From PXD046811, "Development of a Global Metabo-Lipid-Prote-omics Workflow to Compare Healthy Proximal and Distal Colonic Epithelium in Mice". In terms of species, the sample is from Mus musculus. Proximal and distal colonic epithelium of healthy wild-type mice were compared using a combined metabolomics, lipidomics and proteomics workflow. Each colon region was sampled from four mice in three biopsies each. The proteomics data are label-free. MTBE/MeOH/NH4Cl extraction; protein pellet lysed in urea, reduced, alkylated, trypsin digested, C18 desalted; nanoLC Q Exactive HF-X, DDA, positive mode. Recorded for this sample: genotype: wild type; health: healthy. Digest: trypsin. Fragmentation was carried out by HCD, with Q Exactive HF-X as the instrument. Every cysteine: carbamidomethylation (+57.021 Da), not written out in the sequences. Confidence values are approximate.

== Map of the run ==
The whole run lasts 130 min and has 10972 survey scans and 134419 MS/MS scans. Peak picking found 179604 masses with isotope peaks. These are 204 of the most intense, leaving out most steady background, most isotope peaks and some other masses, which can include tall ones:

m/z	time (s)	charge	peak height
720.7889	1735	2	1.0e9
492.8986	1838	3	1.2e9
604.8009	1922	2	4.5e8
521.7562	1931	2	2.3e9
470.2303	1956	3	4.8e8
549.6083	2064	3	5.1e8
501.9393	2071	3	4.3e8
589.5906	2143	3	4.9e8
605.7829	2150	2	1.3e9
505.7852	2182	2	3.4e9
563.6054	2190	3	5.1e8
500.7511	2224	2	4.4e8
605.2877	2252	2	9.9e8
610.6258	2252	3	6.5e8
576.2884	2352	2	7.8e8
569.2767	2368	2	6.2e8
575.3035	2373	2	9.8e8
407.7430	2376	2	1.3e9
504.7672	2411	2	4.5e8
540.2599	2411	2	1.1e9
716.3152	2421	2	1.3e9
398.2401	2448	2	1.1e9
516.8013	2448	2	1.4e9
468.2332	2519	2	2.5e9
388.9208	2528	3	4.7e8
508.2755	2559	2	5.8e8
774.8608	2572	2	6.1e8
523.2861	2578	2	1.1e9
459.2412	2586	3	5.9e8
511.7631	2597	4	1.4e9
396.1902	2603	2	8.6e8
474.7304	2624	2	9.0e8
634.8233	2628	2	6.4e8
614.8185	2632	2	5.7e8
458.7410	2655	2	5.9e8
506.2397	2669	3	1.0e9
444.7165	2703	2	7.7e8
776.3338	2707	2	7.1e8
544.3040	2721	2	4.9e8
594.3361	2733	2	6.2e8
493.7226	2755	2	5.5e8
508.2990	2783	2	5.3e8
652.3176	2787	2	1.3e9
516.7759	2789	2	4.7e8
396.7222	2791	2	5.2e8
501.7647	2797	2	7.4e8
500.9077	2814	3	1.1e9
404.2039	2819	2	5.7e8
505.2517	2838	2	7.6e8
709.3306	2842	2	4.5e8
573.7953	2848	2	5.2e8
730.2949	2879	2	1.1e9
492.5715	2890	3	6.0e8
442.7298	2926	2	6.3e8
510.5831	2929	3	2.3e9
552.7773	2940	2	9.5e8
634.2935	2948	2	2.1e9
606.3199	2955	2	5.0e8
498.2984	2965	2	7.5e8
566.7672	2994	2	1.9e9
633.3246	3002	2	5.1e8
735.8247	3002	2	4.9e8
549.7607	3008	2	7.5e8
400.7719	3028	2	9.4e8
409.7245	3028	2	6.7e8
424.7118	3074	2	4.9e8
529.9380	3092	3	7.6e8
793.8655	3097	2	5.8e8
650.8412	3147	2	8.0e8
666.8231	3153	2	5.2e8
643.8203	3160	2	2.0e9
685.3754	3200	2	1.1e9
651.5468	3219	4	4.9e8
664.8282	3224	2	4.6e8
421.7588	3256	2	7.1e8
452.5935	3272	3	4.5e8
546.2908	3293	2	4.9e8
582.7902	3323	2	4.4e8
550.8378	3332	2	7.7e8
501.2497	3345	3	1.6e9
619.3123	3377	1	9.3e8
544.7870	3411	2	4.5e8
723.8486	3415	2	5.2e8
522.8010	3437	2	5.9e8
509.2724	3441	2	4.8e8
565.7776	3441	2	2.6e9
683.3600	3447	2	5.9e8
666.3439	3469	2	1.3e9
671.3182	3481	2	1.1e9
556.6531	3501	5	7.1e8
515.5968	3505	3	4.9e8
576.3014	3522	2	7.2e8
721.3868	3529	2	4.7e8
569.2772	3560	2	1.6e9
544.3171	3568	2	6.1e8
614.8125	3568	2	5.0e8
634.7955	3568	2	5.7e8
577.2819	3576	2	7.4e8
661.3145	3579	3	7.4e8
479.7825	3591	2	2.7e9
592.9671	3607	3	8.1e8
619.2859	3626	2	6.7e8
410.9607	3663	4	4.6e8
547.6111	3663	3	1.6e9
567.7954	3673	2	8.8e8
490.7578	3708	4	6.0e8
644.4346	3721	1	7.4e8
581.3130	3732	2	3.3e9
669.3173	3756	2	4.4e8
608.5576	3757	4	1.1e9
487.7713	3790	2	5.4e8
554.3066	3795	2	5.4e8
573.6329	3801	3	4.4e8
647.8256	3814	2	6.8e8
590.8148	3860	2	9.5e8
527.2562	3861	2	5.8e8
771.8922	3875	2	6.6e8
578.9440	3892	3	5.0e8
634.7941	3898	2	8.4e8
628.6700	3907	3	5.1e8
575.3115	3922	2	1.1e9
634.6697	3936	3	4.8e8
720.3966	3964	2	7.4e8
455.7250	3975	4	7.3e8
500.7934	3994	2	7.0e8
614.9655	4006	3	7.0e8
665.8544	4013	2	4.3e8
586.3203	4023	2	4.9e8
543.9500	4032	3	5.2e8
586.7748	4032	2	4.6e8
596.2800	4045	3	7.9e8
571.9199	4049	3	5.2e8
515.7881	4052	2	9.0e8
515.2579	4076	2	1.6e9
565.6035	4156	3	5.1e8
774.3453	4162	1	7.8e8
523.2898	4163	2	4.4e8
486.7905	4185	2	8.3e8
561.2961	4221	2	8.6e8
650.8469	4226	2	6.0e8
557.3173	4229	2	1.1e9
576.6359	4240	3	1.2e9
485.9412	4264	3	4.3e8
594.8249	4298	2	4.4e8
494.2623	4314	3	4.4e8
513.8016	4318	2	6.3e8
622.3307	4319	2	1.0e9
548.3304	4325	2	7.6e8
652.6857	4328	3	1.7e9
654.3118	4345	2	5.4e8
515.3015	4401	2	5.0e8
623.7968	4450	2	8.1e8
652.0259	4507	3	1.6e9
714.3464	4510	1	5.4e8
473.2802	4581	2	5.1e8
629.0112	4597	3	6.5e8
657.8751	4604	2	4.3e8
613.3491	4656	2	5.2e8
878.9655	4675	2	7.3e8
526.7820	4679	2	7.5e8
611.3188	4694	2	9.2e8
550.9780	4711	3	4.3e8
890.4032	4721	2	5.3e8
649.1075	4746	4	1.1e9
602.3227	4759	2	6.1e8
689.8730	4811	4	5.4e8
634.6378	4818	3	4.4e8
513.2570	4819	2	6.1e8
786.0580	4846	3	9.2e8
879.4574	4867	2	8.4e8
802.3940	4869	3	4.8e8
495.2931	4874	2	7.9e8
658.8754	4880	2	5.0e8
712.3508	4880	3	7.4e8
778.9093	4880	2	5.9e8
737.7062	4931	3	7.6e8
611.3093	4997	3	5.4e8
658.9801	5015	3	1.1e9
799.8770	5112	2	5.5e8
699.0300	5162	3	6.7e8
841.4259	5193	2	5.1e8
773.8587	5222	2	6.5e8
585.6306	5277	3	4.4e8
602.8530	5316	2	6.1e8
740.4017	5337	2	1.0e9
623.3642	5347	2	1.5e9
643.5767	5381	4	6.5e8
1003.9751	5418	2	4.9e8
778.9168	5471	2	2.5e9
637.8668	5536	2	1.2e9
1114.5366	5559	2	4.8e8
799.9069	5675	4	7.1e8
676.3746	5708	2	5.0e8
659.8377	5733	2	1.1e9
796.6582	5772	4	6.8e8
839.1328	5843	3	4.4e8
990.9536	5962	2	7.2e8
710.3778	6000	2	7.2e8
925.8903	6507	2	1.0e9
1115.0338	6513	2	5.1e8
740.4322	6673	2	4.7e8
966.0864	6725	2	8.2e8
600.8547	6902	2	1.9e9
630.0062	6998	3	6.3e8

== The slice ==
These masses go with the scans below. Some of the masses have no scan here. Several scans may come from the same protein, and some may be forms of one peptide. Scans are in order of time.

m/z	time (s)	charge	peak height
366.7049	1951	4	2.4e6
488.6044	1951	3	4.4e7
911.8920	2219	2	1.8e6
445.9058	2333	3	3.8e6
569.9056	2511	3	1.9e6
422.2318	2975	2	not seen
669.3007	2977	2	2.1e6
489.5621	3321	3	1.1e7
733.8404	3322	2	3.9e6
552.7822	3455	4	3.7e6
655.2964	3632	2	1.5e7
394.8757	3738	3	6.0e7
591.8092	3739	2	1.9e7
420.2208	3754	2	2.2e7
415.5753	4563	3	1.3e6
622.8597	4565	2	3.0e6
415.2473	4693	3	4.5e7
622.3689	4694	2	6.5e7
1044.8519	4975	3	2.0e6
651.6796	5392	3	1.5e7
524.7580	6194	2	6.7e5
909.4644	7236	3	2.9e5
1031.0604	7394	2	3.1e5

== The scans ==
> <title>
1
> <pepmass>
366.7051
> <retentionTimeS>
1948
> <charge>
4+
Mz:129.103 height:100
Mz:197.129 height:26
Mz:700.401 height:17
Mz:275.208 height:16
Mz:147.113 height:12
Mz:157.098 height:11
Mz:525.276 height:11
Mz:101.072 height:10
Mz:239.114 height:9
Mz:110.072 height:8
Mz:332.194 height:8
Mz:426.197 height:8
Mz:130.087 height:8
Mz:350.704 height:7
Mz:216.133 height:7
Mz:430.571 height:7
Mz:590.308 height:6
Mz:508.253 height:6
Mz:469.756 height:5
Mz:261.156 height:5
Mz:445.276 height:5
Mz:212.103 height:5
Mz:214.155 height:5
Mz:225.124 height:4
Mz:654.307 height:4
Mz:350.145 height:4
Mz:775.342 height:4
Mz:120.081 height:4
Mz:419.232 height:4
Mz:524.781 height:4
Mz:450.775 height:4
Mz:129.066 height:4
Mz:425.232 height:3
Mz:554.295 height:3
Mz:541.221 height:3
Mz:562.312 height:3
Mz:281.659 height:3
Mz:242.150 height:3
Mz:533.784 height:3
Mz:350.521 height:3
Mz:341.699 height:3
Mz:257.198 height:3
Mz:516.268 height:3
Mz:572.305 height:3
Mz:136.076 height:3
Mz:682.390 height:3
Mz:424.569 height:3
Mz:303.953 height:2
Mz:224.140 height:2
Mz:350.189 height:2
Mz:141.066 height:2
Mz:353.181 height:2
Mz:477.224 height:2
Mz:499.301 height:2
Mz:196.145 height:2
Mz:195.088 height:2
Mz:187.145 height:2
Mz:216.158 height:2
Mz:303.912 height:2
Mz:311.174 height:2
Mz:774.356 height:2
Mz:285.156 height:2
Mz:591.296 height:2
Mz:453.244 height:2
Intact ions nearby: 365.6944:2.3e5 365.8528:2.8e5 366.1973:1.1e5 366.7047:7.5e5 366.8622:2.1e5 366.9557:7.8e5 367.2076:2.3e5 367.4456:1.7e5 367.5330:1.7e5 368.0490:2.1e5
Fragment assignments:
- immonium Q, 101.07
- immonium H, 110.07
- a2, 129.10
- y1-NH3, 130.09
- y1, 147.11
- b2, 157.10
- PN internal, 212.10
- QL-CO internal, 214.16
- TH internal, 239.11
- QL internal, 242.15
- y2-H2O, 257.20
- y2, 275.21
- b3, 285.16
- PNV internal, 311.17
- y6-H2O^2+, 341.70
- y6^2+, 350.70
- y7^2+, 419.23
- PNVD internal, 426.20
- y8^2+, 469.76
- y9-H2O^2+, 524.78
- y9-NH3^2+, 525.28
- y9^2+, 533.78
- PNVDK internal, 554.30
- y6-H2O, 682.39
- y6, 700.40
Shortlist:
1. GVQLQTHPNVDKK	0.99
Source protein: Coatomer subunit delta (Arcn1, Q5XJY5)

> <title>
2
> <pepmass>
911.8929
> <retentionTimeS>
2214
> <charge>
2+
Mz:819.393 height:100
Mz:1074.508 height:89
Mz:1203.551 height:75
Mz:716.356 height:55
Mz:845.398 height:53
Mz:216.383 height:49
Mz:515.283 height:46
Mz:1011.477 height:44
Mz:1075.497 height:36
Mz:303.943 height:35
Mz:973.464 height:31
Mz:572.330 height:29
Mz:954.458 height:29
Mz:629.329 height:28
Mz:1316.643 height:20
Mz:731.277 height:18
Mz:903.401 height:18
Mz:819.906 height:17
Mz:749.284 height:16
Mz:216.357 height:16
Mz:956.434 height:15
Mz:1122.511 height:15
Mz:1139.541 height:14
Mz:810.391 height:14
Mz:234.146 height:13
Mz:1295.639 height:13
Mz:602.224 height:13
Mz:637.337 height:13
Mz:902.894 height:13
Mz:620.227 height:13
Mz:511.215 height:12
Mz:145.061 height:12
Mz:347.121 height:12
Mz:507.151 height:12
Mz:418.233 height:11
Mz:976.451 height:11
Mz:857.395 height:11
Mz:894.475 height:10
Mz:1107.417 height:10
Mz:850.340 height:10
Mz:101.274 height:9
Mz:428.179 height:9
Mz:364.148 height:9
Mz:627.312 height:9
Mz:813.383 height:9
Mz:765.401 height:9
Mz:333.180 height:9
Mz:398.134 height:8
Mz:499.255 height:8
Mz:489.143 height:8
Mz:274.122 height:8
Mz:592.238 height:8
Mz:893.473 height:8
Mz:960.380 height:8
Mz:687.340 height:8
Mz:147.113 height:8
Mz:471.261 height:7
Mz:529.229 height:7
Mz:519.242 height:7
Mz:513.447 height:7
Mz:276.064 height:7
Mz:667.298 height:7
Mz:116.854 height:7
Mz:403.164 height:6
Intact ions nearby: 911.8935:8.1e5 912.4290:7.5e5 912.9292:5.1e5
Fragment assignments:
- b2, 145.06
- y1, 147.11
- y2, 234.15
- CL internal, 274.12
- DC internal, 276.06
- b4, 347.12
- CLE internal, 403.16
- y4, 418.23
- b5-H2O, 489.14
- b5, 507.15
- y5, 515.28
- a6, 592.24
- b6-H2O, 602.22
- b6, 620.23
- y7, 629.33
- y8, 716.36
- b7-H2O, 731.28
- b7, 749.28
- y9, 845.40
- b8, 850.34
- parent-H2O^2+, 902.89
- parent-H2O^2+ isotope, 903.40
- y10-NH3, 956.43
- b9-H2O, 960.38
- y10, 973.46
- y11, 1074.51
- b10, 1107.42
- y12, 1203.55
- y13, 1316.64
Shortlist:
1. SGSDCLETQESGGPPSSK	0.99
Source protein: Serine/threonine-protein phosphatase 4 regulatory subunit 2 (Ppp4r2, Q0VGB7)

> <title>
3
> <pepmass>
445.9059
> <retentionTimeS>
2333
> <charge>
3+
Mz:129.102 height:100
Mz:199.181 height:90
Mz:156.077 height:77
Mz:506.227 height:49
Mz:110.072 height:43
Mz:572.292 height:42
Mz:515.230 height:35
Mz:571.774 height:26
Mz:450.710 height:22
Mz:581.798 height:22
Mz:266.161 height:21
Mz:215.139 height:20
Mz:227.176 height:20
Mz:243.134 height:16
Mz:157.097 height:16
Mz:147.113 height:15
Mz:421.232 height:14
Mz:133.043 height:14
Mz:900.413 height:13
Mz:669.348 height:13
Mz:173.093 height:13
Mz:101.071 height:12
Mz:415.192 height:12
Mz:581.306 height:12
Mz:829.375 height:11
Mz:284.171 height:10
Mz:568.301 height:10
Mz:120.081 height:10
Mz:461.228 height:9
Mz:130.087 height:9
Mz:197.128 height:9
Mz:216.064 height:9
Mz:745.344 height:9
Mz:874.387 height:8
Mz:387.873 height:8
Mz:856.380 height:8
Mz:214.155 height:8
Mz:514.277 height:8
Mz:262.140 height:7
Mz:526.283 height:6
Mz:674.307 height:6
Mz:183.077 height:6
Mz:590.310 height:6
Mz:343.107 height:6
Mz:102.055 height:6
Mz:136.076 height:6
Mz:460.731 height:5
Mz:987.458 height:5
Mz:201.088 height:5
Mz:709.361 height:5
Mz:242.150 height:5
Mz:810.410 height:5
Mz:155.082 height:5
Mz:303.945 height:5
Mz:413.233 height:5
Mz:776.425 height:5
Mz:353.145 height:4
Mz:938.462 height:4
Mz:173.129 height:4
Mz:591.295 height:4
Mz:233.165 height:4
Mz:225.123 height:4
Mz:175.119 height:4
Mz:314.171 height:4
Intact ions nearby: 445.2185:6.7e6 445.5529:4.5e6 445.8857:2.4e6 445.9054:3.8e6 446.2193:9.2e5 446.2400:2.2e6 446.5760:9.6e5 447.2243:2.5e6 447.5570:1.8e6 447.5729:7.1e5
Fragment assignments:
- immonium Q, 101.07
- immonium H, 110.07
- a2, 129.10
- y1-NH3, 130.09
- y1, 147.11
- b2, 157.10
- y2, 262.14
- y8-H2O^2+, 460.73
- y8-NH3^2+, 461.23
- y9^2+, 526.28
- y10-H2O^2+, 581.31
- y10-NH3^2+, 581.80
- y10^2+, 590.31
- y6, 709.36
- y7, 810.41
- y8, 938.46
Shortlist:
1. GVQLQTHPNVDK	0.99
Source protein: Coatomer subunit delta (Arcn1, Q5XJY5)

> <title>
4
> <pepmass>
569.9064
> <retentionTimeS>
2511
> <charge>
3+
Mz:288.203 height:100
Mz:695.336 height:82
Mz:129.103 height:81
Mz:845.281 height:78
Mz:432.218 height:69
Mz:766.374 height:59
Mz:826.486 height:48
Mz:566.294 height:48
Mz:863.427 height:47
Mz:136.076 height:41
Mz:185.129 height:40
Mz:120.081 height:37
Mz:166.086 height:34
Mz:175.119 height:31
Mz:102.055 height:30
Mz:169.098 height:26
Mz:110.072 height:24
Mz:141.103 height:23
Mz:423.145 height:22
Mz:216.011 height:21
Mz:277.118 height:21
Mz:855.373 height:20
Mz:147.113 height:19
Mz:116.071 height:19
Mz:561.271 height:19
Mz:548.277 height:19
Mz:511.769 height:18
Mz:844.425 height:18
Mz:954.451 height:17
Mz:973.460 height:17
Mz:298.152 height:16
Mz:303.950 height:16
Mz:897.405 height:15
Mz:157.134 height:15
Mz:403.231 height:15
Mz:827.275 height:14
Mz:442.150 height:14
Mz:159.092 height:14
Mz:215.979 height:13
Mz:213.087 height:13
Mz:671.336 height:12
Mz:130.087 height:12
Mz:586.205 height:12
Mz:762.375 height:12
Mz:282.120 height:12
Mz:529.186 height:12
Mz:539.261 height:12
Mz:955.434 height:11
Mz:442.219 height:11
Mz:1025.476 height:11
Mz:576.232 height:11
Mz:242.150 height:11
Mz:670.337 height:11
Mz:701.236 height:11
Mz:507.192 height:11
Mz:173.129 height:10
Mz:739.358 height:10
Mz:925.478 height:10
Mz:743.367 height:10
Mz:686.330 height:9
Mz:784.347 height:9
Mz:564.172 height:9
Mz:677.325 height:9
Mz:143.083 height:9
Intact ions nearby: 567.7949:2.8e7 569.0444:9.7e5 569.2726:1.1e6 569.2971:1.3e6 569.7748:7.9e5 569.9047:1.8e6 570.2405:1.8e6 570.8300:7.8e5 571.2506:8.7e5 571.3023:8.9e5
Fragment assignments:
- immonium E, 102.06
- immonium H, 110.07
- immonium Y, 136.08
- PA-CO internal, 141.10
- PA internal, 169.10
- y1, 175.12
- DP internal, 213.09
- b3, 282.12
- y2, 288.20
- y3, 403.23
- b9^2+, 423.15
- y7^2+, 432.22
- b4, 442.15
- b11^2+, 507.19
- b5, 529.19
- y4, 566.29
- PAEYN[Deamidated] internal, 576.23
- b6, 586.21
- y5-H2O, 677.33
- y5, 695.34
- y6, 766.37
- b9-H2O, 827.28
- b9, 845.28
- y7, 863.43
Shortlist:
1. GSHCSGSGDPAEYN[Deamidated]LR	0.99
Source protein: Prelamin-A/C (Lmna, P48678)

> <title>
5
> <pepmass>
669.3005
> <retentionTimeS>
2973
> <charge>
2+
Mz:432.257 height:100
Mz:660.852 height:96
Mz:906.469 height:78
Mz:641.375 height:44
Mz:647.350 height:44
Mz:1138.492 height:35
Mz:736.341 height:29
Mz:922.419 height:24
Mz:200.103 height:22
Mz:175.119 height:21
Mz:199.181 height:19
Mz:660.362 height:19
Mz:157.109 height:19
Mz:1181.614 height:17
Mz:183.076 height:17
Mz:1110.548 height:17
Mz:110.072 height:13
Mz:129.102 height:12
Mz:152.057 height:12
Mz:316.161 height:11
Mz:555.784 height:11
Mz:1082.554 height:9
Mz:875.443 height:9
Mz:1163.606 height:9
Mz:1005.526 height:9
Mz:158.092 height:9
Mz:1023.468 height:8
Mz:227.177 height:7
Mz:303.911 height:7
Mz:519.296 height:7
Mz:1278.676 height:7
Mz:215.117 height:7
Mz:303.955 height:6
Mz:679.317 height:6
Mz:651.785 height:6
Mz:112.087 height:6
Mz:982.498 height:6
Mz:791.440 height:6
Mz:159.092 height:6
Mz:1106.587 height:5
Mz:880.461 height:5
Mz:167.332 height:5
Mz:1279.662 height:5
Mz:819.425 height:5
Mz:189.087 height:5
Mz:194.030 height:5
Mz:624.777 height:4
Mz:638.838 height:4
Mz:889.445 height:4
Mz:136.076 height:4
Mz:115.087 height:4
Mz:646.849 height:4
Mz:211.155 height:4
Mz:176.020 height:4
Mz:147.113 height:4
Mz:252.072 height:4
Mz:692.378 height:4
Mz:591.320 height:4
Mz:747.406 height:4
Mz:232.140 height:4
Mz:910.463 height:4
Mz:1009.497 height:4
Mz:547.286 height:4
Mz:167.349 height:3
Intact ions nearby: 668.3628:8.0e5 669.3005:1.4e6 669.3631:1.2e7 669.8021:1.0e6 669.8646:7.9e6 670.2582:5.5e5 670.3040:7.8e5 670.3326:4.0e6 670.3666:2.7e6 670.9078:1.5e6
Fragment assignments:
- immonium R-NH3, 112.09
- y1-H2O, 157.11
- y1-NH3, 158.09
- immonium W, 159.09
- y1, 175.12
- b2-NH3, 183.08
- b2, 200.10
- y5, 519.30
- y11-H2O^2+, 624.78
- y6, 679.32
- y7, 736.34
- y8, 922.42
- y9, 1023.47
- y10, 1138.49
Shortlist:
1. AQN[Deamidated]TWGCGSSLR	0.99
Source protein: Prelamin-A/C (Lmna, P48678)

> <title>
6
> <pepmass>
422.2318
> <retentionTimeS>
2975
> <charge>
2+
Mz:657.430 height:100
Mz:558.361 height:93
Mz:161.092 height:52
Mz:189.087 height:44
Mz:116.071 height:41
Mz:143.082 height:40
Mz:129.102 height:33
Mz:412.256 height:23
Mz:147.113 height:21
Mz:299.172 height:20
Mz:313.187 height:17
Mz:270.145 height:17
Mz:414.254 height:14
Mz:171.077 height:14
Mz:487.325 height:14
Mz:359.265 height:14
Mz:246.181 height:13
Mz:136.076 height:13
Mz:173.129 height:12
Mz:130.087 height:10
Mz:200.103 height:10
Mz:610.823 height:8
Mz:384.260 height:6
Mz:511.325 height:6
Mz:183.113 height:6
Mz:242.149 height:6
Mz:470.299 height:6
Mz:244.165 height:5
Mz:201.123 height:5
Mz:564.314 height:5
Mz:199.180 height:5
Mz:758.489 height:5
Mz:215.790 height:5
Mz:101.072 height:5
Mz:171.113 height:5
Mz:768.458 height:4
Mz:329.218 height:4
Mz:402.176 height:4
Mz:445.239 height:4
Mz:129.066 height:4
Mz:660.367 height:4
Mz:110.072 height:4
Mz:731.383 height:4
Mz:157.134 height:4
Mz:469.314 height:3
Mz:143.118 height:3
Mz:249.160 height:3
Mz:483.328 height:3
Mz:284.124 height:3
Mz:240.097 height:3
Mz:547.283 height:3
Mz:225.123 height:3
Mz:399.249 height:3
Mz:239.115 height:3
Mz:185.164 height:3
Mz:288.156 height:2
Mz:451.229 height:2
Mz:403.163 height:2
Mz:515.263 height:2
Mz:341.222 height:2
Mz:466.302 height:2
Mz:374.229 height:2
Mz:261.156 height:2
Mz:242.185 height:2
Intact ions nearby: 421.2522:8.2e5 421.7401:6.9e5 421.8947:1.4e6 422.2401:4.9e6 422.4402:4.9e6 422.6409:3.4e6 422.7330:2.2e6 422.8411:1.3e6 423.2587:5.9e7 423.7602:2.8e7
Fragment assignments:
- a1, 101.07
- y1-H2O, 129.10
- y1-NH3, 130.09
- y1, 147.11
- b2-NH3, 225.12
- b2, 242.15
- b5-H2O, 564.31
Shortlist:
1. QLDKPDK	0.75
Source protein: Chromodomain-helicase-DNA-binding protein 2 (Chd2, E9PZM4), if the peptide is right

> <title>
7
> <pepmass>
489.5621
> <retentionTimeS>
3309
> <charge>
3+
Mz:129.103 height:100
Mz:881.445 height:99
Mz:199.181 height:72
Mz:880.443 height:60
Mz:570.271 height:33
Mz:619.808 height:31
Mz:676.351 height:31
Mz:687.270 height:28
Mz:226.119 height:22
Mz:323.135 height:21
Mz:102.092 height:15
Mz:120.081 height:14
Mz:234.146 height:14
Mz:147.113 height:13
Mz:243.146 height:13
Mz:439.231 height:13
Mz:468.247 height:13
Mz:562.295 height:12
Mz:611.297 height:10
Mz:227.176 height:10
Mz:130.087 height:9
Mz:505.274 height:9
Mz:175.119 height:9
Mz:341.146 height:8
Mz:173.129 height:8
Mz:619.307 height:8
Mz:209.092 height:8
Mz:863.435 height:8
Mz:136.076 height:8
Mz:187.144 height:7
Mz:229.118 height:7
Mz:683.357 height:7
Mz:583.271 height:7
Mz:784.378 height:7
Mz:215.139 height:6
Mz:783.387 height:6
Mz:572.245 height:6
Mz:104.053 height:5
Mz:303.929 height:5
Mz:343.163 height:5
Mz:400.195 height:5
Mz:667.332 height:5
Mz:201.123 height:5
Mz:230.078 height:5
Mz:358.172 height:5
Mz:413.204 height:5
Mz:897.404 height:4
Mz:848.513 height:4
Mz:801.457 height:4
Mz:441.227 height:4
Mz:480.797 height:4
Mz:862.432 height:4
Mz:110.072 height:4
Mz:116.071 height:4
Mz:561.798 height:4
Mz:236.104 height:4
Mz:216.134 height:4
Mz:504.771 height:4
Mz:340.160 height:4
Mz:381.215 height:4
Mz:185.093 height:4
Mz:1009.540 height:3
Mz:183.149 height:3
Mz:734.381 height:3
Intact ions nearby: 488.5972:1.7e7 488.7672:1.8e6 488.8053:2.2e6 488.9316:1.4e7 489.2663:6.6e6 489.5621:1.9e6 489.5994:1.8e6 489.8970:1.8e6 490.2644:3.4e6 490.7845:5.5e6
Fragment assignments:
- immonium M, 104.05
- immonium Y, 136.08
- y1, 175.12
- b3, 400.20
- y3, 439.23
- y4, 570.27
- b5, 572.25
- y5, 683.36
- b6, 687.27
- b8, 897.40
Shortlist:
1. RQN[Deamidated]GDDPLMTYR	0.85
Source protein: Prelamin-A/C (Lmna, P48678)

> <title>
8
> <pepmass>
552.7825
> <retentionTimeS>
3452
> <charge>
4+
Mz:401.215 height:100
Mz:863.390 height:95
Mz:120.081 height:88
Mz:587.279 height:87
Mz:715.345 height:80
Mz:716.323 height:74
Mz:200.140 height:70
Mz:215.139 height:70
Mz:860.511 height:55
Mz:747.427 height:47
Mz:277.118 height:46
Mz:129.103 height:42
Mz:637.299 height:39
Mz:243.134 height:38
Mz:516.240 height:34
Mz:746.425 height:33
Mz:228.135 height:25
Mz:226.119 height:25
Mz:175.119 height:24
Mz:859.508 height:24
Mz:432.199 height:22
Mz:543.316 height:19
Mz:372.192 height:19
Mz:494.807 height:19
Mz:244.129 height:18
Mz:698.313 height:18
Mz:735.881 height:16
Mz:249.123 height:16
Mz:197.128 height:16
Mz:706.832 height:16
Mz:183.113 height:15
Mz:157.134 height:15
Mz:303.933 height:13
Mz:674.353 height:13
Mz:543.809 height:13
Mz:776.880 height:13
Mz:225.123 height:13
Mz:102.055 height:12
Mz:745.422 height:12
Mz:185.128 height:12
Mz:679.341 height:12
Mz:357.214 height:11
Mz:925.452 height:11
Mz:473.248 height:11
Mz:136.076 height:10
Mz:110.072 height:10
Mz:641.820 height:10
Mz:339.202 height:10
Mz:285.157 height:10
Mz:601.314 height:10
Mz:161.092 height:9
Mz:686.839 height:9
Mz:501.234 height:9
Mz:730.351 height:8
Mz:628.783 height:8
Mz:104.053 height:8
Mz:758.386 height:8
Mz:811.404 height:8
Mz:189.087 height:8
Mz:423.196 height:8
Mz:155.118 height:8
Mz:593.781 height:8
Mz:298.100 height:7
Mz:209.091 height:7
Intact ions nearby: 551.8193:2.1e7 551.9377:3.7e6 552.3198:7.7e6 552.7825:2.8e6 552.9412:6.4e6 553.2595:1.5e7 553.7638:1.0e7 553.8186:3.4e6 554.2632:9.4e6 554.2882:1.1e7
Fragment assignments:
- immonium E, 102.06
- immonium M, 104.05
- immonium H, 110.07
- y1-H2O, 129.10
- a2, 161.09
- b2, 189.09
- y17^4+, 473.25
- y5, 601.31
- y11^2+, 641.82
- y6, 730.35
Shortlist:
1. TSEATKVHAPPINMESVHMK via the M+1 peak	0.55
Source protein: Coatomer subunit delta (Arcn1, Q5XJY5), if the peptide is right

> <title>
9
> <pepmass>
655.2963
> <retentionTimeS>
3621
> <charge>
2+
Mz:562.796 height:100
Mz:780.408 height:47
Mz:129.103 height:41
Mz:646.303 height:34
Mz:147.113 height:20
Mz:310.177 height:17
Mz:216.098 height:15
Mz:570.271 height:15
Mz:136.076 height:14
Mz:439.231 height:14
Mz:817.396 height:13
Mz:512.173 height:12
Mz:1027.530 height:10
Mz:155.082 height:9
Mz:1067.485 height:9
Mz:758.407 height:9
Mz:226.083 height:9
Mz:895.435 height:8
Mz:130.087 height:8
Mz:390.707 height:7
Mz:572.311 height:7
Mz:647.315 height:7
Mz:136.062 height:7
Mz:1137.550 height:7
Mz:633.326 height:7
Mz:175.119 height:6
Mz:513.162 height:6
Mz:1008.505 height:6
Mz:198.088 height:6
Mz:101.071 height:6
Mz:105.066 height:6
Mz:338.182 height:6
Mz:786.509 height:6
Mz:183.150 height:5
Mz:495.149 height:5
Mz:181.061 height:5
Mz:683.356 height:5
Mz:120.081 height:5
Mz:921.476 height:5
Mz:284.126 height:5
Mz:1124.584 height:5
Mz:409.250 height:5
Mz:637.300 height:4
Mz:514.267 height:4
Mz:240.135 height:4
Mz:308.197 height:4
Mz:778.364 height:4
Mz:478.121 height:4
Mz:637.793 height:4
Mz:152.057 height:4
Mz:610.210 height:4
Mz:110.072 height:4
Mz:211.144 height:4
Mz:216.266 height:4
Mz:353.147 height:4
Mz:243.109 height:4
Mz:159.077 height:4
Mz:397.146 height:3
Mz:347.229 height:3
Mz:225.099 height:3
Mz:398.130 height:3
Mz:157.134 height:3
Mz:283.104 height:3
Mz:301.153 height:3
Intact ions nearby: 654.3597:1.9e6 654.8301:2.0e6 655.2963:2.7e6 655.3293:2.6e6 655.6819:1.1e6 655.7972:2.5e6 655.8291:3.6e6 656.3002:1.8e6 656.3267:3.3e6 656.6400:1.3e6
Relative to scan 7, this peptide measures about 157.09 Da lighter. Recurring here: scan 7's y1, y3, y4 and y5. Moved by the same mass: that scan's b3 to 243.11 (b2 here).
Fragment assignments:
- a1, 101.07
- immonium Y, 136.08
- y1, 175.12
- b2-H2O, 225.10
- b2-NH3, 226.08
- b2, 243.11
- b3-NH3, 283.10
- y2, 338.18
- y6^2+, 390.71
- b4-H2O, 397.15
- b4-NH3, 398.13
- y3, 439.23
- b5-H2O, 512.17
- b5-NH3, 513.16
- y4, 570.27
- b6-NH3, 610.21
- y5, 683.36
- y6, 780.41
- y7, 895.44
- y9, 1067.49
Shortlist:
1. QNGDDPLMTYR	0.99
Source protein: Prelamin-A/C (Lmna, P48678)

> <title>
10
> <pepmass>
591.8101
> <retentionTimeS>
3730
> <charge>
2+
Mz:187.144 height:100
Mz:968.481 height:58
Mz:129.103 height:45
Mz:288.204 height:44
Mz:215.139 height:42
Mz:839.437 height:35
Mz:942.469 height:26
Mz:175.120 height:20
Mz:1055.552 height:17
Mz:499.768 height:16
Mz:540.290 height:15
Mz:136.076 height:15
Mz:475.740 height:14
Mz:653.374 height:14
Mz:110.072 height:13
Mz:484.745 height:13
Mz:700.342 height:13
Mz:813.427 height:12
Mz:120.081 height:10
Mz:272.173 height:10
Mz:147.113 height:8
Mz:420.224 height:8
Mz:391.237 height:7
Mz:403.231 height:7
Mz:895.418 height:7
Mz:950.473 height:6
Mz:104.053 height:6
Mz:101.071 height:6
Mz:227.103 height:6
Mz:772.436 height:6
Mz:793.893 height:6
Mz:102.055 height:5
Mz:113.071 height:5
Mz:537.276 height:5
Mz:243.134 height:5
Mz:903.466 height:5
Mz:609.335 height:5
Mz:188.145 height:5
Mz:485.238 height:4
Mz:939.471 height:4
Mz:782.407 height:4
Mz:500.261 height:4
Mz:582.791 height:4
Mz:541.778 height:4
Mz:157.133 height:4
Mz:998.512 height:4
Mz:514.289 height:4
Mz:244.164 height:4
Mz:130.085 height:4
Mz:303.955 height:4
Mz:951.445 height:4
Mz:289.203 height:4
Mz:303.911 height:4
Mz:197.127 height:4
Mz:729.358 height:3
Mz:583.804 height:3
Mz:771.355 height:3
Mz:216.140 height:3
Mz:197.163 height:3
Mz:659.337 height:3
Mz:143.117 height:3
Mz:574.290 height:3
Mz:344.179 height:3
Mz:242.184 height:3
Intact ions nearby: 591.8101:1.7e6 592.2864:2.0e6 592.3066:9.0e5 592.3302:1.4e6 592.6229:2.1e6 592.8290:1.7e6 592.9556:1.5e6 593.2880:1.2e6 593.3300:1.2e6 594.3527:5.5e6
Fragment assignments:
- immonium E, 102.06
- immonium H, 110.07
- y1, 175.12
- a2, 187.14
- a2 isotope, 188.15
- b2-H2O, 197.13
- b2, 215.14
- b2 isotope, 216.14
- LE internal, 243.13
- y2, 288.20
- b3, 344.18
- y3, 403.23
- y7^2+, 420.22
- y8-H2O^2+, 475.74
- y8^2+, 484.75
- y4, 540.29
- y5, 653.37
- y7, 839.44
- b8, 895.42
- y8-H2O, 950.47
- y8, 968.48
Shortlist:
1. TLEGELHDLR	0.99
Source protein: Prelamin-A/C (Lmna, P48678)
Probably mixed in: KLEIYFQSR, charge 2, m/z 592.33; its peaks: y4 537.28, y5 700.34, y6 813.43, y7 942.47, y8 1055.55

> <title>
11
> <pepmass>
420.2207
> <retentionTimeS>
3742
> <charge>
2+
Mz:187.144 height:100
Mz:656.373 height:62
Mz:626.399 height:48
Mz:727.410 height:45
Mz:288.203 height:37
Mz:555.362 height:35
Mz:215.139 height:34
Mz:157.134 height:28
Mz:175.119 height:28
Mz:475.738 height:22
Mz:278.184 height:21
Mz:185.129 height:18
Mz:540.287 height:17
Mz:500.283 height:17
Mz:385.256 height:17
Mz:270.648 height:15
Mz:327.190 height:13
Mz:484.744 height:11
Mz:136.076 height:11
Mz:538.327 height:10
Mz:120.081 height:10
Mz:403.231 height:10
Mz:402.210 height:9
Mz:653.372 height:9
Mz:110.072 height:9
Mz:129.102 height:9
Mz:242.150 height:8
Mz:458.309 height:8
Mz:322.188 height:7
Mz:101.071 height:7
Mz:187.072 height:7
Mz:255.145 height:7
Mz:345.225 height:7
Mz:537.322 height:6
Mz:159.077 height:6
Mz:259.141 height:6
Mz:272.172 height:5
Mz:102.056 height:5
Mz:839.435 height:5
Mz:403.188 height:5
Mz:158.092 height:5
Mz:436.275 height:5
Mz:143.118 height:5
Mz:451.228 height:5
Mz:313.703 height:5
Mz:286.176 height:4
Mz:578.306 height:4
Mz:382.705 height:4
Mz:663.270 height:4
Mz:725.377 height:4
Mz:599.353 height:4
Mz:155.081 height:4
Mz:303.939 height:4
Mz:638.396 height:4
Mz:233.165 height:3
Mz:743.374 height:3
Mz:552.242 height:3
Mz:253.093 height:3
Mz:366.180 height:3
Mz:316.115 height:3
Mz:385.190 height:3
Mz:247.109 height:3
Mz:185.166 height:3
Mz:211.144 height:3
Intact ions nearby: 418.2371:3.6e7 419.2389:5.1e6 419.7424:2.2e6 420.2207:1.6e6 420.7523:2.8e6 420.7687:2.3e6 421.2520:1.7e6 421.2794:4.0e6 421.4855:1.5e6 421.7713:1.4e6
Compared with scan 10, this peptide measures about 343.18 Da lighter. Shared peaks include scan 10's y1, y2, y3, y4 and y5. Moved by the same mass: that scan's b8 to 552.24 (b5 here).
Fragment assignments:
- immonium E, 102.06
- immonium H, 110.07
- y1-NH3, 158.09
- a2, 159.08
- y1, 175.12
- b2, 187.07
- y4^2+, 270.65
- y2, 288.20
- y5^2+, 327.19
- y6-H2O^2+, 382.71
- y3, 403.23
- y4, 540.29
- b5, 552.24
- y5, 653.37
- parent, 839.44
Shortlist:
1. GELHDLR	0.99
Source protein: Prelamin-A/C (Lmna, P48678)

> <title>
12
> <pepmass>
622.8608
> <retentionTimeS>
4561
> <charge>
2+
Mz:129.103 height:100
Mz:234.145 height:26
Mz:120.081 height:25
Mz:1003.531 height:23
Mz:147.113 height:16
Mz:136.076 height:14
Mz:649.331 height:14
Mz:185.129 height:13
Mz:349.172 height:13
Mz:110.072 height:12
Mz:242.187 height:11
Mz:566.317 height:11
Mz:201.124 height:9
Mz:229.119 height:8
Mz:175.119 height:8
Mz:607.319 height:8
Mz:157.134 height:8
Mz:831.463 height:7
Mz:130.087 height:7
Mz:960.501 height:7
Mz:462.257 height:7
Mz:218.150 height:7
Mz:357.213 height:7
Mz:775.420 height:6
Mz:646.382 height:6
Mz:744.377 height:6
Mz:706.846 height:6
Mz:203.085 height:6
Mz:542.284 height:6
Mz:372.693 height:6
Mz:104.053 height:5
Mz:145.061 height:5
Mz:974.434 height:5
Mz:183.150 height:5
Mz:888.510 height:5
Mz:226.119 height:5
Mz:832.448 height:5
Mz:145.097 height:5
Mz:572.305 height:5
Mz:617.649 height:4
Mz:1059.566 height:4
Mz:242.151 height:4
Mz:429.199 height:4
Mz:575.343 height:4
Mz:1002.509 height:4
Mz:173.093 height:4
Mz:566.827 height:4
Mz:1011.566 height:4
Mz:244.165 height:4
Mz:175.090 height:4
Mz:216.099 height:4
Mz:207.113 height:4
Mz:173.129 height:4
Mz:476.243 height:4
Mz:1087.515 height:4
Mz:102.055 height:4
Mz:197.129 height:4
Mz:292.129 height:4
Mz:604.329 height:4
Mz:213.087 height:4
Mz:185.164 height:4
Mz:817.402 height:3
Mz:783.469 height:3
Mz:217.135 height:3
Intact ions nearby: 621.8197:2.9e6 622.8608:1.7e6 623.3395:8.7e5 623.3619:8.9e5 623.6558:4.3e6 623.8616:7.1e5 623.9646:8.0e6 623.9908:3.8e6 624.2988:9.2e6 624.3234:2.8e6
Fragment assignments:
- immonium E, 102.06
- y1-H2O, 129.10
- y1-NH3, 130.09
- y1, 147.11
- y2, 234.15
- b2, 242.19
- y3, 349.17
- b3, 357.21
- DLEA internal, 429.20
- y4, 462.26
- y10^2+, 566.32
- y5, 575.34
- y6, 646.38
- y7, 775.42
- b7, 783.47
- y8, 888.51
- y9, 1003.53
- b9, 1011.57
Shortlist:
1. LKDLEALLN[Deamidated]SK	0.99
Source protein: Prelamin-A/C (Lmna, P48678)

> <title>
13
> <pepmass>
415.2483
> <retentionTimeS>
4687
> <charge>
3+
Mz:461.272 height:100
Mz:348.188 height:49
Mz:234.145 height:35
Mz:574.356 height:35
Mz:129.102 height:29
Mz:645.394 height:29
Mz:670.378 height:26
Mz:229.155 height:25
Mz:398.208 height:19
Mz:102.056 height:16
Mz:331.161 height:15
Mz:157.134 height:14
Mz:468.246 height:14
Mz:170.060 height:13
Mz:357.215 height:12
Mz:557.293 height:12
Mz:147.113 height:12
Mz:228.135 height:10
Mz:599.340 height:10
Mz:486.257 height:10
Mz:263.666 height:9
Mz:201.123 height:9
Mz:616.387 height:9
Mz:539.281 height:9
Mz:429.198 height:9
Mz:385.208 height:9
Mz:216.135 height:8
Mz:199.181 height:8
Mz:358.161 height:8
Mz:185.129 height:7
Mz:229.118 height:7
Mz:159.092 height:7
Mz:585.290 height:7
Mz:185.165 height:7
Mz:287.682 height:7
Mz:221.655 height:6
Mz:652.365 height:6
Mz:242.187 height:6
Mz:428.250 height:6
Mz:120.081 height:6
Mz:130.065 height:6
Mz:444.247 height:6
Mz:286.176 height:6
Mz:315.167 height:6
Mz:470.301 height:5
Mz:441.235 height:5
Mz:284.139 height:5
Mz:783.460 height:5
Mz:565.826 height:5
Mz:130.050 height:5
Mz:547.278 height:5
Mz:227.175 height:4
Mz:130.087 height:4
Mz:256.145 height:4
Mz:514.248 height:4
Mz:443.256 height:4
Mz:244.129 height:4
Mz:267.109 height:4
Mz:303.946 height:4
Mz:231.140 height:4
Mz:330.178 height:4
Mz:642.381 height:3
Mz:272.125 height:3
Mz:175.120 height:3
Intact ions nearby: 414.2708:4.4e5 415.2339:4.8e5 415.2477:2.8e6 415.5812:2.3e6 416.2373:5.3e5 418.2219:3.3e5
Compared with scan 12, this peptide measures about 0.98 Da lighter. The peaks in common include scan 12's b2, b3, b7, y1 and y2. Moved by the same mass, divided by the ion's charge: that scan's y3 to 348.19, y4 to 461.27, y5 to 574.36, y6 to 645.39, y10^2+ to 565.83.
Fragment assignments:
- immonium E, 102.06
- y1-H2O, 129.10
- y1-NH3, 130.09
- y1, 147.11
- AL-CO internal, 157.13
- AL internal, 185.13
- LL-CO internal, 199.18
- DL-CO internal, 201.12
- y2-H2O, 216.14
- LL internal, 227.18
- LN internal, 228.14
- DL internal, 229.12
- y4^2+, 231.14
- y2, 234.15
- b2, 242.19
- KD internal, 244.13
- y5^2+, 287.68
- LNS internal, 315.17
- y3-H2O, 330.18
- y3-NH3, 331.16
- y3, 348.19
- b3, 357.22
- DLE internal, 358.16
- LLNS internal, 428.25
- DLEA internal, 429.20
- y4-NH3, 444.25
- y4, 461.27
- b4, 470.30
- KDLE internal, 486.26
- y10^2+, 565.83
- y5, 574.36
- b5, 599.34
- a6, 642.38
- y6, 645.39
- b6-H2O, 652.37
- b6, 670.38
- b7, 783.46
Shortlist:
1. LKDLEALLNSK	0.99
Source protein: Prelamin-A/C (Lmna, P48678)

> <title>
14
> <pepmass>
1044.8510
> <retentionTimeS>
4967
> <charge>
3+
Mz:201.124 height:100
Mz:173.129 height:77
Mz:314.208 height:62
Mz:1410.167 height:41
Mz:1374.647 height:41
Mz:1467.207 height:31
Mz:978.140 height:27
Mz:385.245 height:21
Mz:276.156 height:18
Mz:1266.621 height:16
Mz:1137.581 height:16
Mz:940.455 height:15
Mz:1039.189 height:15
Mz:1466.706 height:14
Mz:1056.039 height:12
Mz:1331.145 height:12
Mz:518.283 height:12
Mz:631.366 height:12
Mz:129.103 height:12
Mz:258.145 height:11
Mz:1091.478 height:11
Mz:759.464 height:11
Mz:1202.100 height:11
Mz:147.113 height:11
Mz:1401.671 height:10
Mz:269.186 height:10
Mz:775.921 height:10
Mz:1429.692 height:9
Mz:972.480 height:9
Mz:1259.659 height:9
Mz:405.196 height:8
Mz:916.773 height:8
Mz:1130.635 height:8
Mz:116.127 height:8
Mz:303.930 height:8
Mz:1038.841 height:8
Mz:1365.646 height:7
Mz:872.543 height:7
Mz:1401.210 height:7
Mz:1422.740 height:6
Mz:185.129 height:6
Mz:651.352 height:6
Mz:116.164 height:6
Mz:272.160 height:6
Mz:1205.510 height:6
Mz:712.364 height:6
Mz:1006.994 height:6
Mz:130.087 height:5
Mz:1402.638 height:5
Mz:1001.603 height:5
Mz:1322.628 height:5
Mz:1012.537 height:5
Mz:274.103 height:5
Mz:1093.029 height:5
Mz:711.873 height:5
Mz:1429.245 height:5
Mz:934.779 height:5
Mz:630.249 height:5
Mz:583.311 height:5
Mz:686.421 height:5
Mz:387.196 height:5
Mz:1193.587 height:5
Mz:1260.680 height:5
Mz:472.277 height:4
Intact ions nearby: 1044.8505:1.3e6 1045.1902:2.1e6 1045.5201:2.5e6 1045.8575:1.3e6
Fragment assignments: no ion series assigned
Shortlist: not identified

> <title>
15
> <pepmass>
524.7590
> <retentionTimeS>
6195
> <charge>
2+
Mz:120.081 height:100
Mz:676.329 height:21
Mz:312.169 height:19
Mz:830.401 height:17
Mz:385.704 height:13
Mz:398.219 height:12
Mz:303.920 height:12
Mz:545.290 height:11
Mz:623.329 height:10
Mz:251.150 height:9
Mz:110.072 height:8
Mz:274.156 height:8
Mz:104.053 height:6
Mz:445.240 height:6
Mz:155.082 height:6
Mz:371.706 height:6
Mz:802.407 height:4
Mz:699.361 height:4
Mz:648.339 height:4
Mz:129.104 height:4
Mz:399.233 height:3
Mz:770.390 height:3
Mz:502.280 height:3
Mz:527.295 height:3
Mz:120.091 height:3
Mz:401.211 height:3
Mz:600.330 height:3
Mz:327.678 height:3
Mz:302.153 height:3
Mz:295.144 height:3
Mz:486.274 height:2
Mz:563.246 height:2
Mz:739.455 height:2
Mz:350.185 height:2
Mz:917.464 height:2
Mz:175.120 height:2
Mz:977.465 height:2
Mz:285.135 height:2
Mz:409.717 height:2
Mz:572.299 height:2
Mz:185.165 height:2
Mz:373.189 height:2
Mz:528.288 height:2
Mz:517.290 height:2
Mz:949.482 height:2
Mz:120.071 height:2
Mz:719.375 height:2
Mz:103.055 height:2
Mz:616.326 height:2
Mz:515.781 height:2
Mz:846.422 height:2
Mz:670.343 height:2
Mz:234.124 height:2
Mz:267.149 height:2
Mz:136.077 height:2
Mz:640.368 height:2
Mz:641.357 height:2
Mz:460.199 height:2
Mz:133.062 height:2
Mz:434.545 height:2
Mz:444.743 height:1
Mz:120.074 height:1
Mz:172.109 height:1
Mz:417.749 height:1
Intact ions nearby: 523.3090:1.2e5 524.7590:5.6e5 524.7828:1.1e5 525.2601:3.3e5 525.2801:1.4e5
Fragment assignments:
- immonium M, 104.05
- y1, 175.12
- b4, 373.19
- b5, 486.27
- y5, 563.25
- y6, 676.33
- y9, 977.47
Shortlist:
1. AAMVLSGEDR	0.90
Source protein: Splicing regulator SDE2 (Sde2, Q8K1J5)

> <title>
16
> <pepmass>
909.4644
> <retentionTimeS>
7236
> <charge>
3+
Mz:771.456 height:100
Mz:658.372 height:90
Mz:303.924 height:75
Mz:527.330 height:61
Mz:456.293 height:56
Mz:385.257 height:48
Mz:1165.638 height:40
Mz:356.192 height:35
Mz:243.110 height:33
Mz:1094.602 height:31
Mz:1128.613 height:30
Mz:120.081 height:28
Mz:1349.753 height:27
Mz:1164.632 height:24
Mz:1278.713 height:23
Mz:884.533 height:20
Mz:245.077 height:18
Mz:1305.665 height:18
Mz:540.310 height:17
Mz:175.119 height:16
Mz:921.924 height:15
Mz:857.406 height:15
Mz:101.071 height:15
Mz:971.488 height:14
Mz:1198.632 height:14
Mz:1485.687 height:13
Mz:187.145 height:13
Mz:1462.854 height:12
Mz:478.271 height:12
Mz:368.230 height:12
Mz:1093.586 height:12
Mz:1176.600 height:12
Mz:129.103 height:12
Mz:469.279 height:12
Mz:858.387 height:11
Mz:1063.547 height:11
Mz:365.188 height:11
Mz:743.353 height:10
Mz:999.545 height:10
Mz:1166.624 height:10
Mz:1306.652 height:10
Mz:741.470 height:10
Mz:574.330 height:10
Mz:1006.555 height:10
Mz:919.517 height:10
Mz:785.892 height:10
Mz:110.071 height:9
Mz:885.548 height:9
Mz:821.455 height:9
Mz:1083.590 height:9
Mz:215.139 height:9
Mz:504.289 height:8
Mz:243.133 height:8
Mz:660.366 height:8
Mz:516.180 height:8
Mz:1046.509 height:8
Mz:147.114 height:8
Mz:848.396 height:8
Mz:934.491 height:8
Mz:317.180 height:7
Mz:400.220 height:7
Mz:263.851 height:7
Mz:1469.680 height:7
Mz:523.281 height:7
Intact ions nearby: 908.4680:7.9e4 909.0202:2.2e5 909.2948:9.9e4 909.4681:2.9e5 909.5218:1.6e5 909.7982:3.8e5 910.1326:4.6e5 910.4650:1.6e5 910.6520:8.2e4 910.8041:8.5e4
Fragment assignments:
- immonium H, 110.07
- immonium F, 120.08
- y1, 175.12
- LT-CO internal, 187.15
- LT internal, 215.14
- EI internal, 243.13
- DE internal, 245.08
- y3-NH3, 368.23
- y3, 385.26
- y4, 456.29
- b5, 504.29
- y5, 527.33
- y6, 658.37
- b14^2+, 743.35
- y7, 771.46
- b16-H2O^2+, 848.40
- b16^2+, 857.41
- y8, 884.53
- b17^2+, 921.92
- b10, 1083.59
- y10, 1128.61
- b14, 1485.69
Shortlist:
1. FGSVLHLTDLDDDGLDEIIMAAPLR	0.99
Source protein: Phosphatidylinositol-glycan-specific phospholipase D (Gpld1, O70362)

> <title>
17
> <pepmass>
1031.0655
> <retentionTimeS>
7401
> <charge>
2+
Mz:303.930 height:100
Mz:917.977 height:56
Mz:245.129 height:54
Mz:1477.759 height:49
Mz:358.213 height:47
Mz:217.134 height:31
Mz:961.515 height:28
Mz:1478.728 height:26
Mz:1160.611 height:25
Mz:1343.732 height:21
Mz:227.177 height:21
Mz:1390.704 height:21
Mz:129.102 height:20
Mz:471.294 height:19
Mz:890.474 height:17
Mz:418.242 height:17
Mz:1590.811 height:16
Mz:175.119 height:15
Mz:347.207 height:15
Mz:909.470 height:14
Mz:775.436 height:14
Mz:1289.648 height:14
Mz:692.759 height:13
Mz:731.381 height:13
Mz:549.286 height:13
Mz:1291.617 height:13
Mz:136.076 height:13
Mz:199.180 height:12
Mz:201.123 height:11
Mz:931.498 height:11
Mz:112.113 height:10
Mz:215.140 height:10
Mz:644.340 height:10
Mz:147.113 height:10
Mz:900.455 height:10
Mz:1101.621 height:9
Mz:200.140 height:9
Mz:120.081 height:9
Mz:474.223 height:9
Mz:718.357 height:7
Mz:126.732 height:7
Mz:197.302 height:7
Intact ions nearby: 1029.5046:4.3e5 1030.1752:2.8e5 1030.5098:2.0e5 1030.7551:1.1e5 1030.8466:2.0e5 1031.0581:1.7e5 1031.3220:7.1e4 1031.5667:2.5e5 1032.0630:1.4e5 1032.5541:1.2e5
Fragment assignments:
- immonium F, 120.08
- y1, 175.12
- a2, 199.18
- LS internal, 201.12
- PF-CO internal, 217.13
- b2, 227.18
- PF internal, 245.13
- y3, 347.21
- LPF internal, 358.21
- y4, 418.24
- b4, 471.29
- y5, 549.29
- y7, 775.44
- y8, 890.47
- y17-NH3^2+, 909.47
- y17^2+, 917.98
- y9, 961.52
- y11, 1160.61
- y12, 1289.65
- y13, 1390.70
- y14, 1477.76
- y15, 1590.81
Shortlist:
1. ILPFLSTEQAADILMATAR	0.90
Source protein: Protein PAT1 homolog 1 (Patl1, Q3TC46)

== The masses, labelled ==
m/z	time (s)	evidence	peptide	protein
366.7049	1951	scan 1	GVQLQTHPNVDKK	Arcn1
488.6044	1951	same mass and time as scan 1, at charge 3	GVQLQTHPNVDKK	Arcn1
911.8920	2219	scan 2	SGSDCLETQESGGPPSSK	Ppp4r2
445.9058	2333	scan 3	GVQLQTHPNVDK	Arcn1
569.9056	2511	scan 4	GSHCSGSGDPAEYN[Deamidated]LR	Lmna
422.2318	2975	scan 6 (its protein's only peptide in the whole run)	QLDKPDK (uncertain)	Chd2, if the peptide is right (rests on one peptide)
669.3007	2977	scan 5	AQN[Deamidated]TWGCGSSLR	Lmna
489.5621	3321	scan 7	RQN[Deamidated]GDDPLMTYR	Lmna
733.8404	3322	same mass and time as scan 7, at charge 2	RQN[Deamidated]GDDPLMTYR	Lmna
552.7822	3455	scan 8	TSEATKVHAPPINMESVHMK via the M+1 peak (uncertain)	Arcn1, if the peptide is right
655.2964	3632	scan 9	QNGDDPLMTYR	Lmna
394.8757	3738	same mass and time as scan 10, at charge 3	TLEGELHDLR	Lmna
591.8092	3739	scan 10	TLEGELHDLR	Lmna
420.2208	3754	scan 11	GELHDLR	Lmna
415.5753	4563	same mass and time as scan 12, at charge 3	LKDLEALLN[Deamidated]SK	Lmna
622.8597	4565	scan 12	LKDLEALLN[Deamidated]SK	Lmna
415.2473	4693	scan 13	LKDLEALLNSK	Lmna
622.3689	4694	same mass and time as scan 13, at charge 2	LKDLEALLNSK	Lmna
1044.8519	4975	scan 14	unassigned	-
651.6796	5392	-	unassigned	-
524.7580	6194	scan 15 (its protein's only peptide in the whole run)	AAMVLSGEDR	Sde2 (rests on one peptide)
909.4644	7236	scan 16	FGSVLHLTDLDDDGLDEIIMAAPLR	Gpld1
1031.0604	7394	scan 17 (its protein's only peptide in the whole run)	ILPFLSTEQAADILMATAR	Patl1 (rests on one peptide)

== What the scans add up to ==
- Scans 1 and 3: 2 peptides of Coatomer subunit delta (Arcn1, Q5XJY5). These scans cover residues 324-336 of its 511 residues. Scan 8 may belong here too.
- Scans 4, 5, 7, 9, 10, 11, 12 and 13: 7 peptides of Prelamin-A/C (Lmna, P48678). These scans cover residues 134-144, 157-166, 471-482, 516-527 and 569-584 of its 665 residues.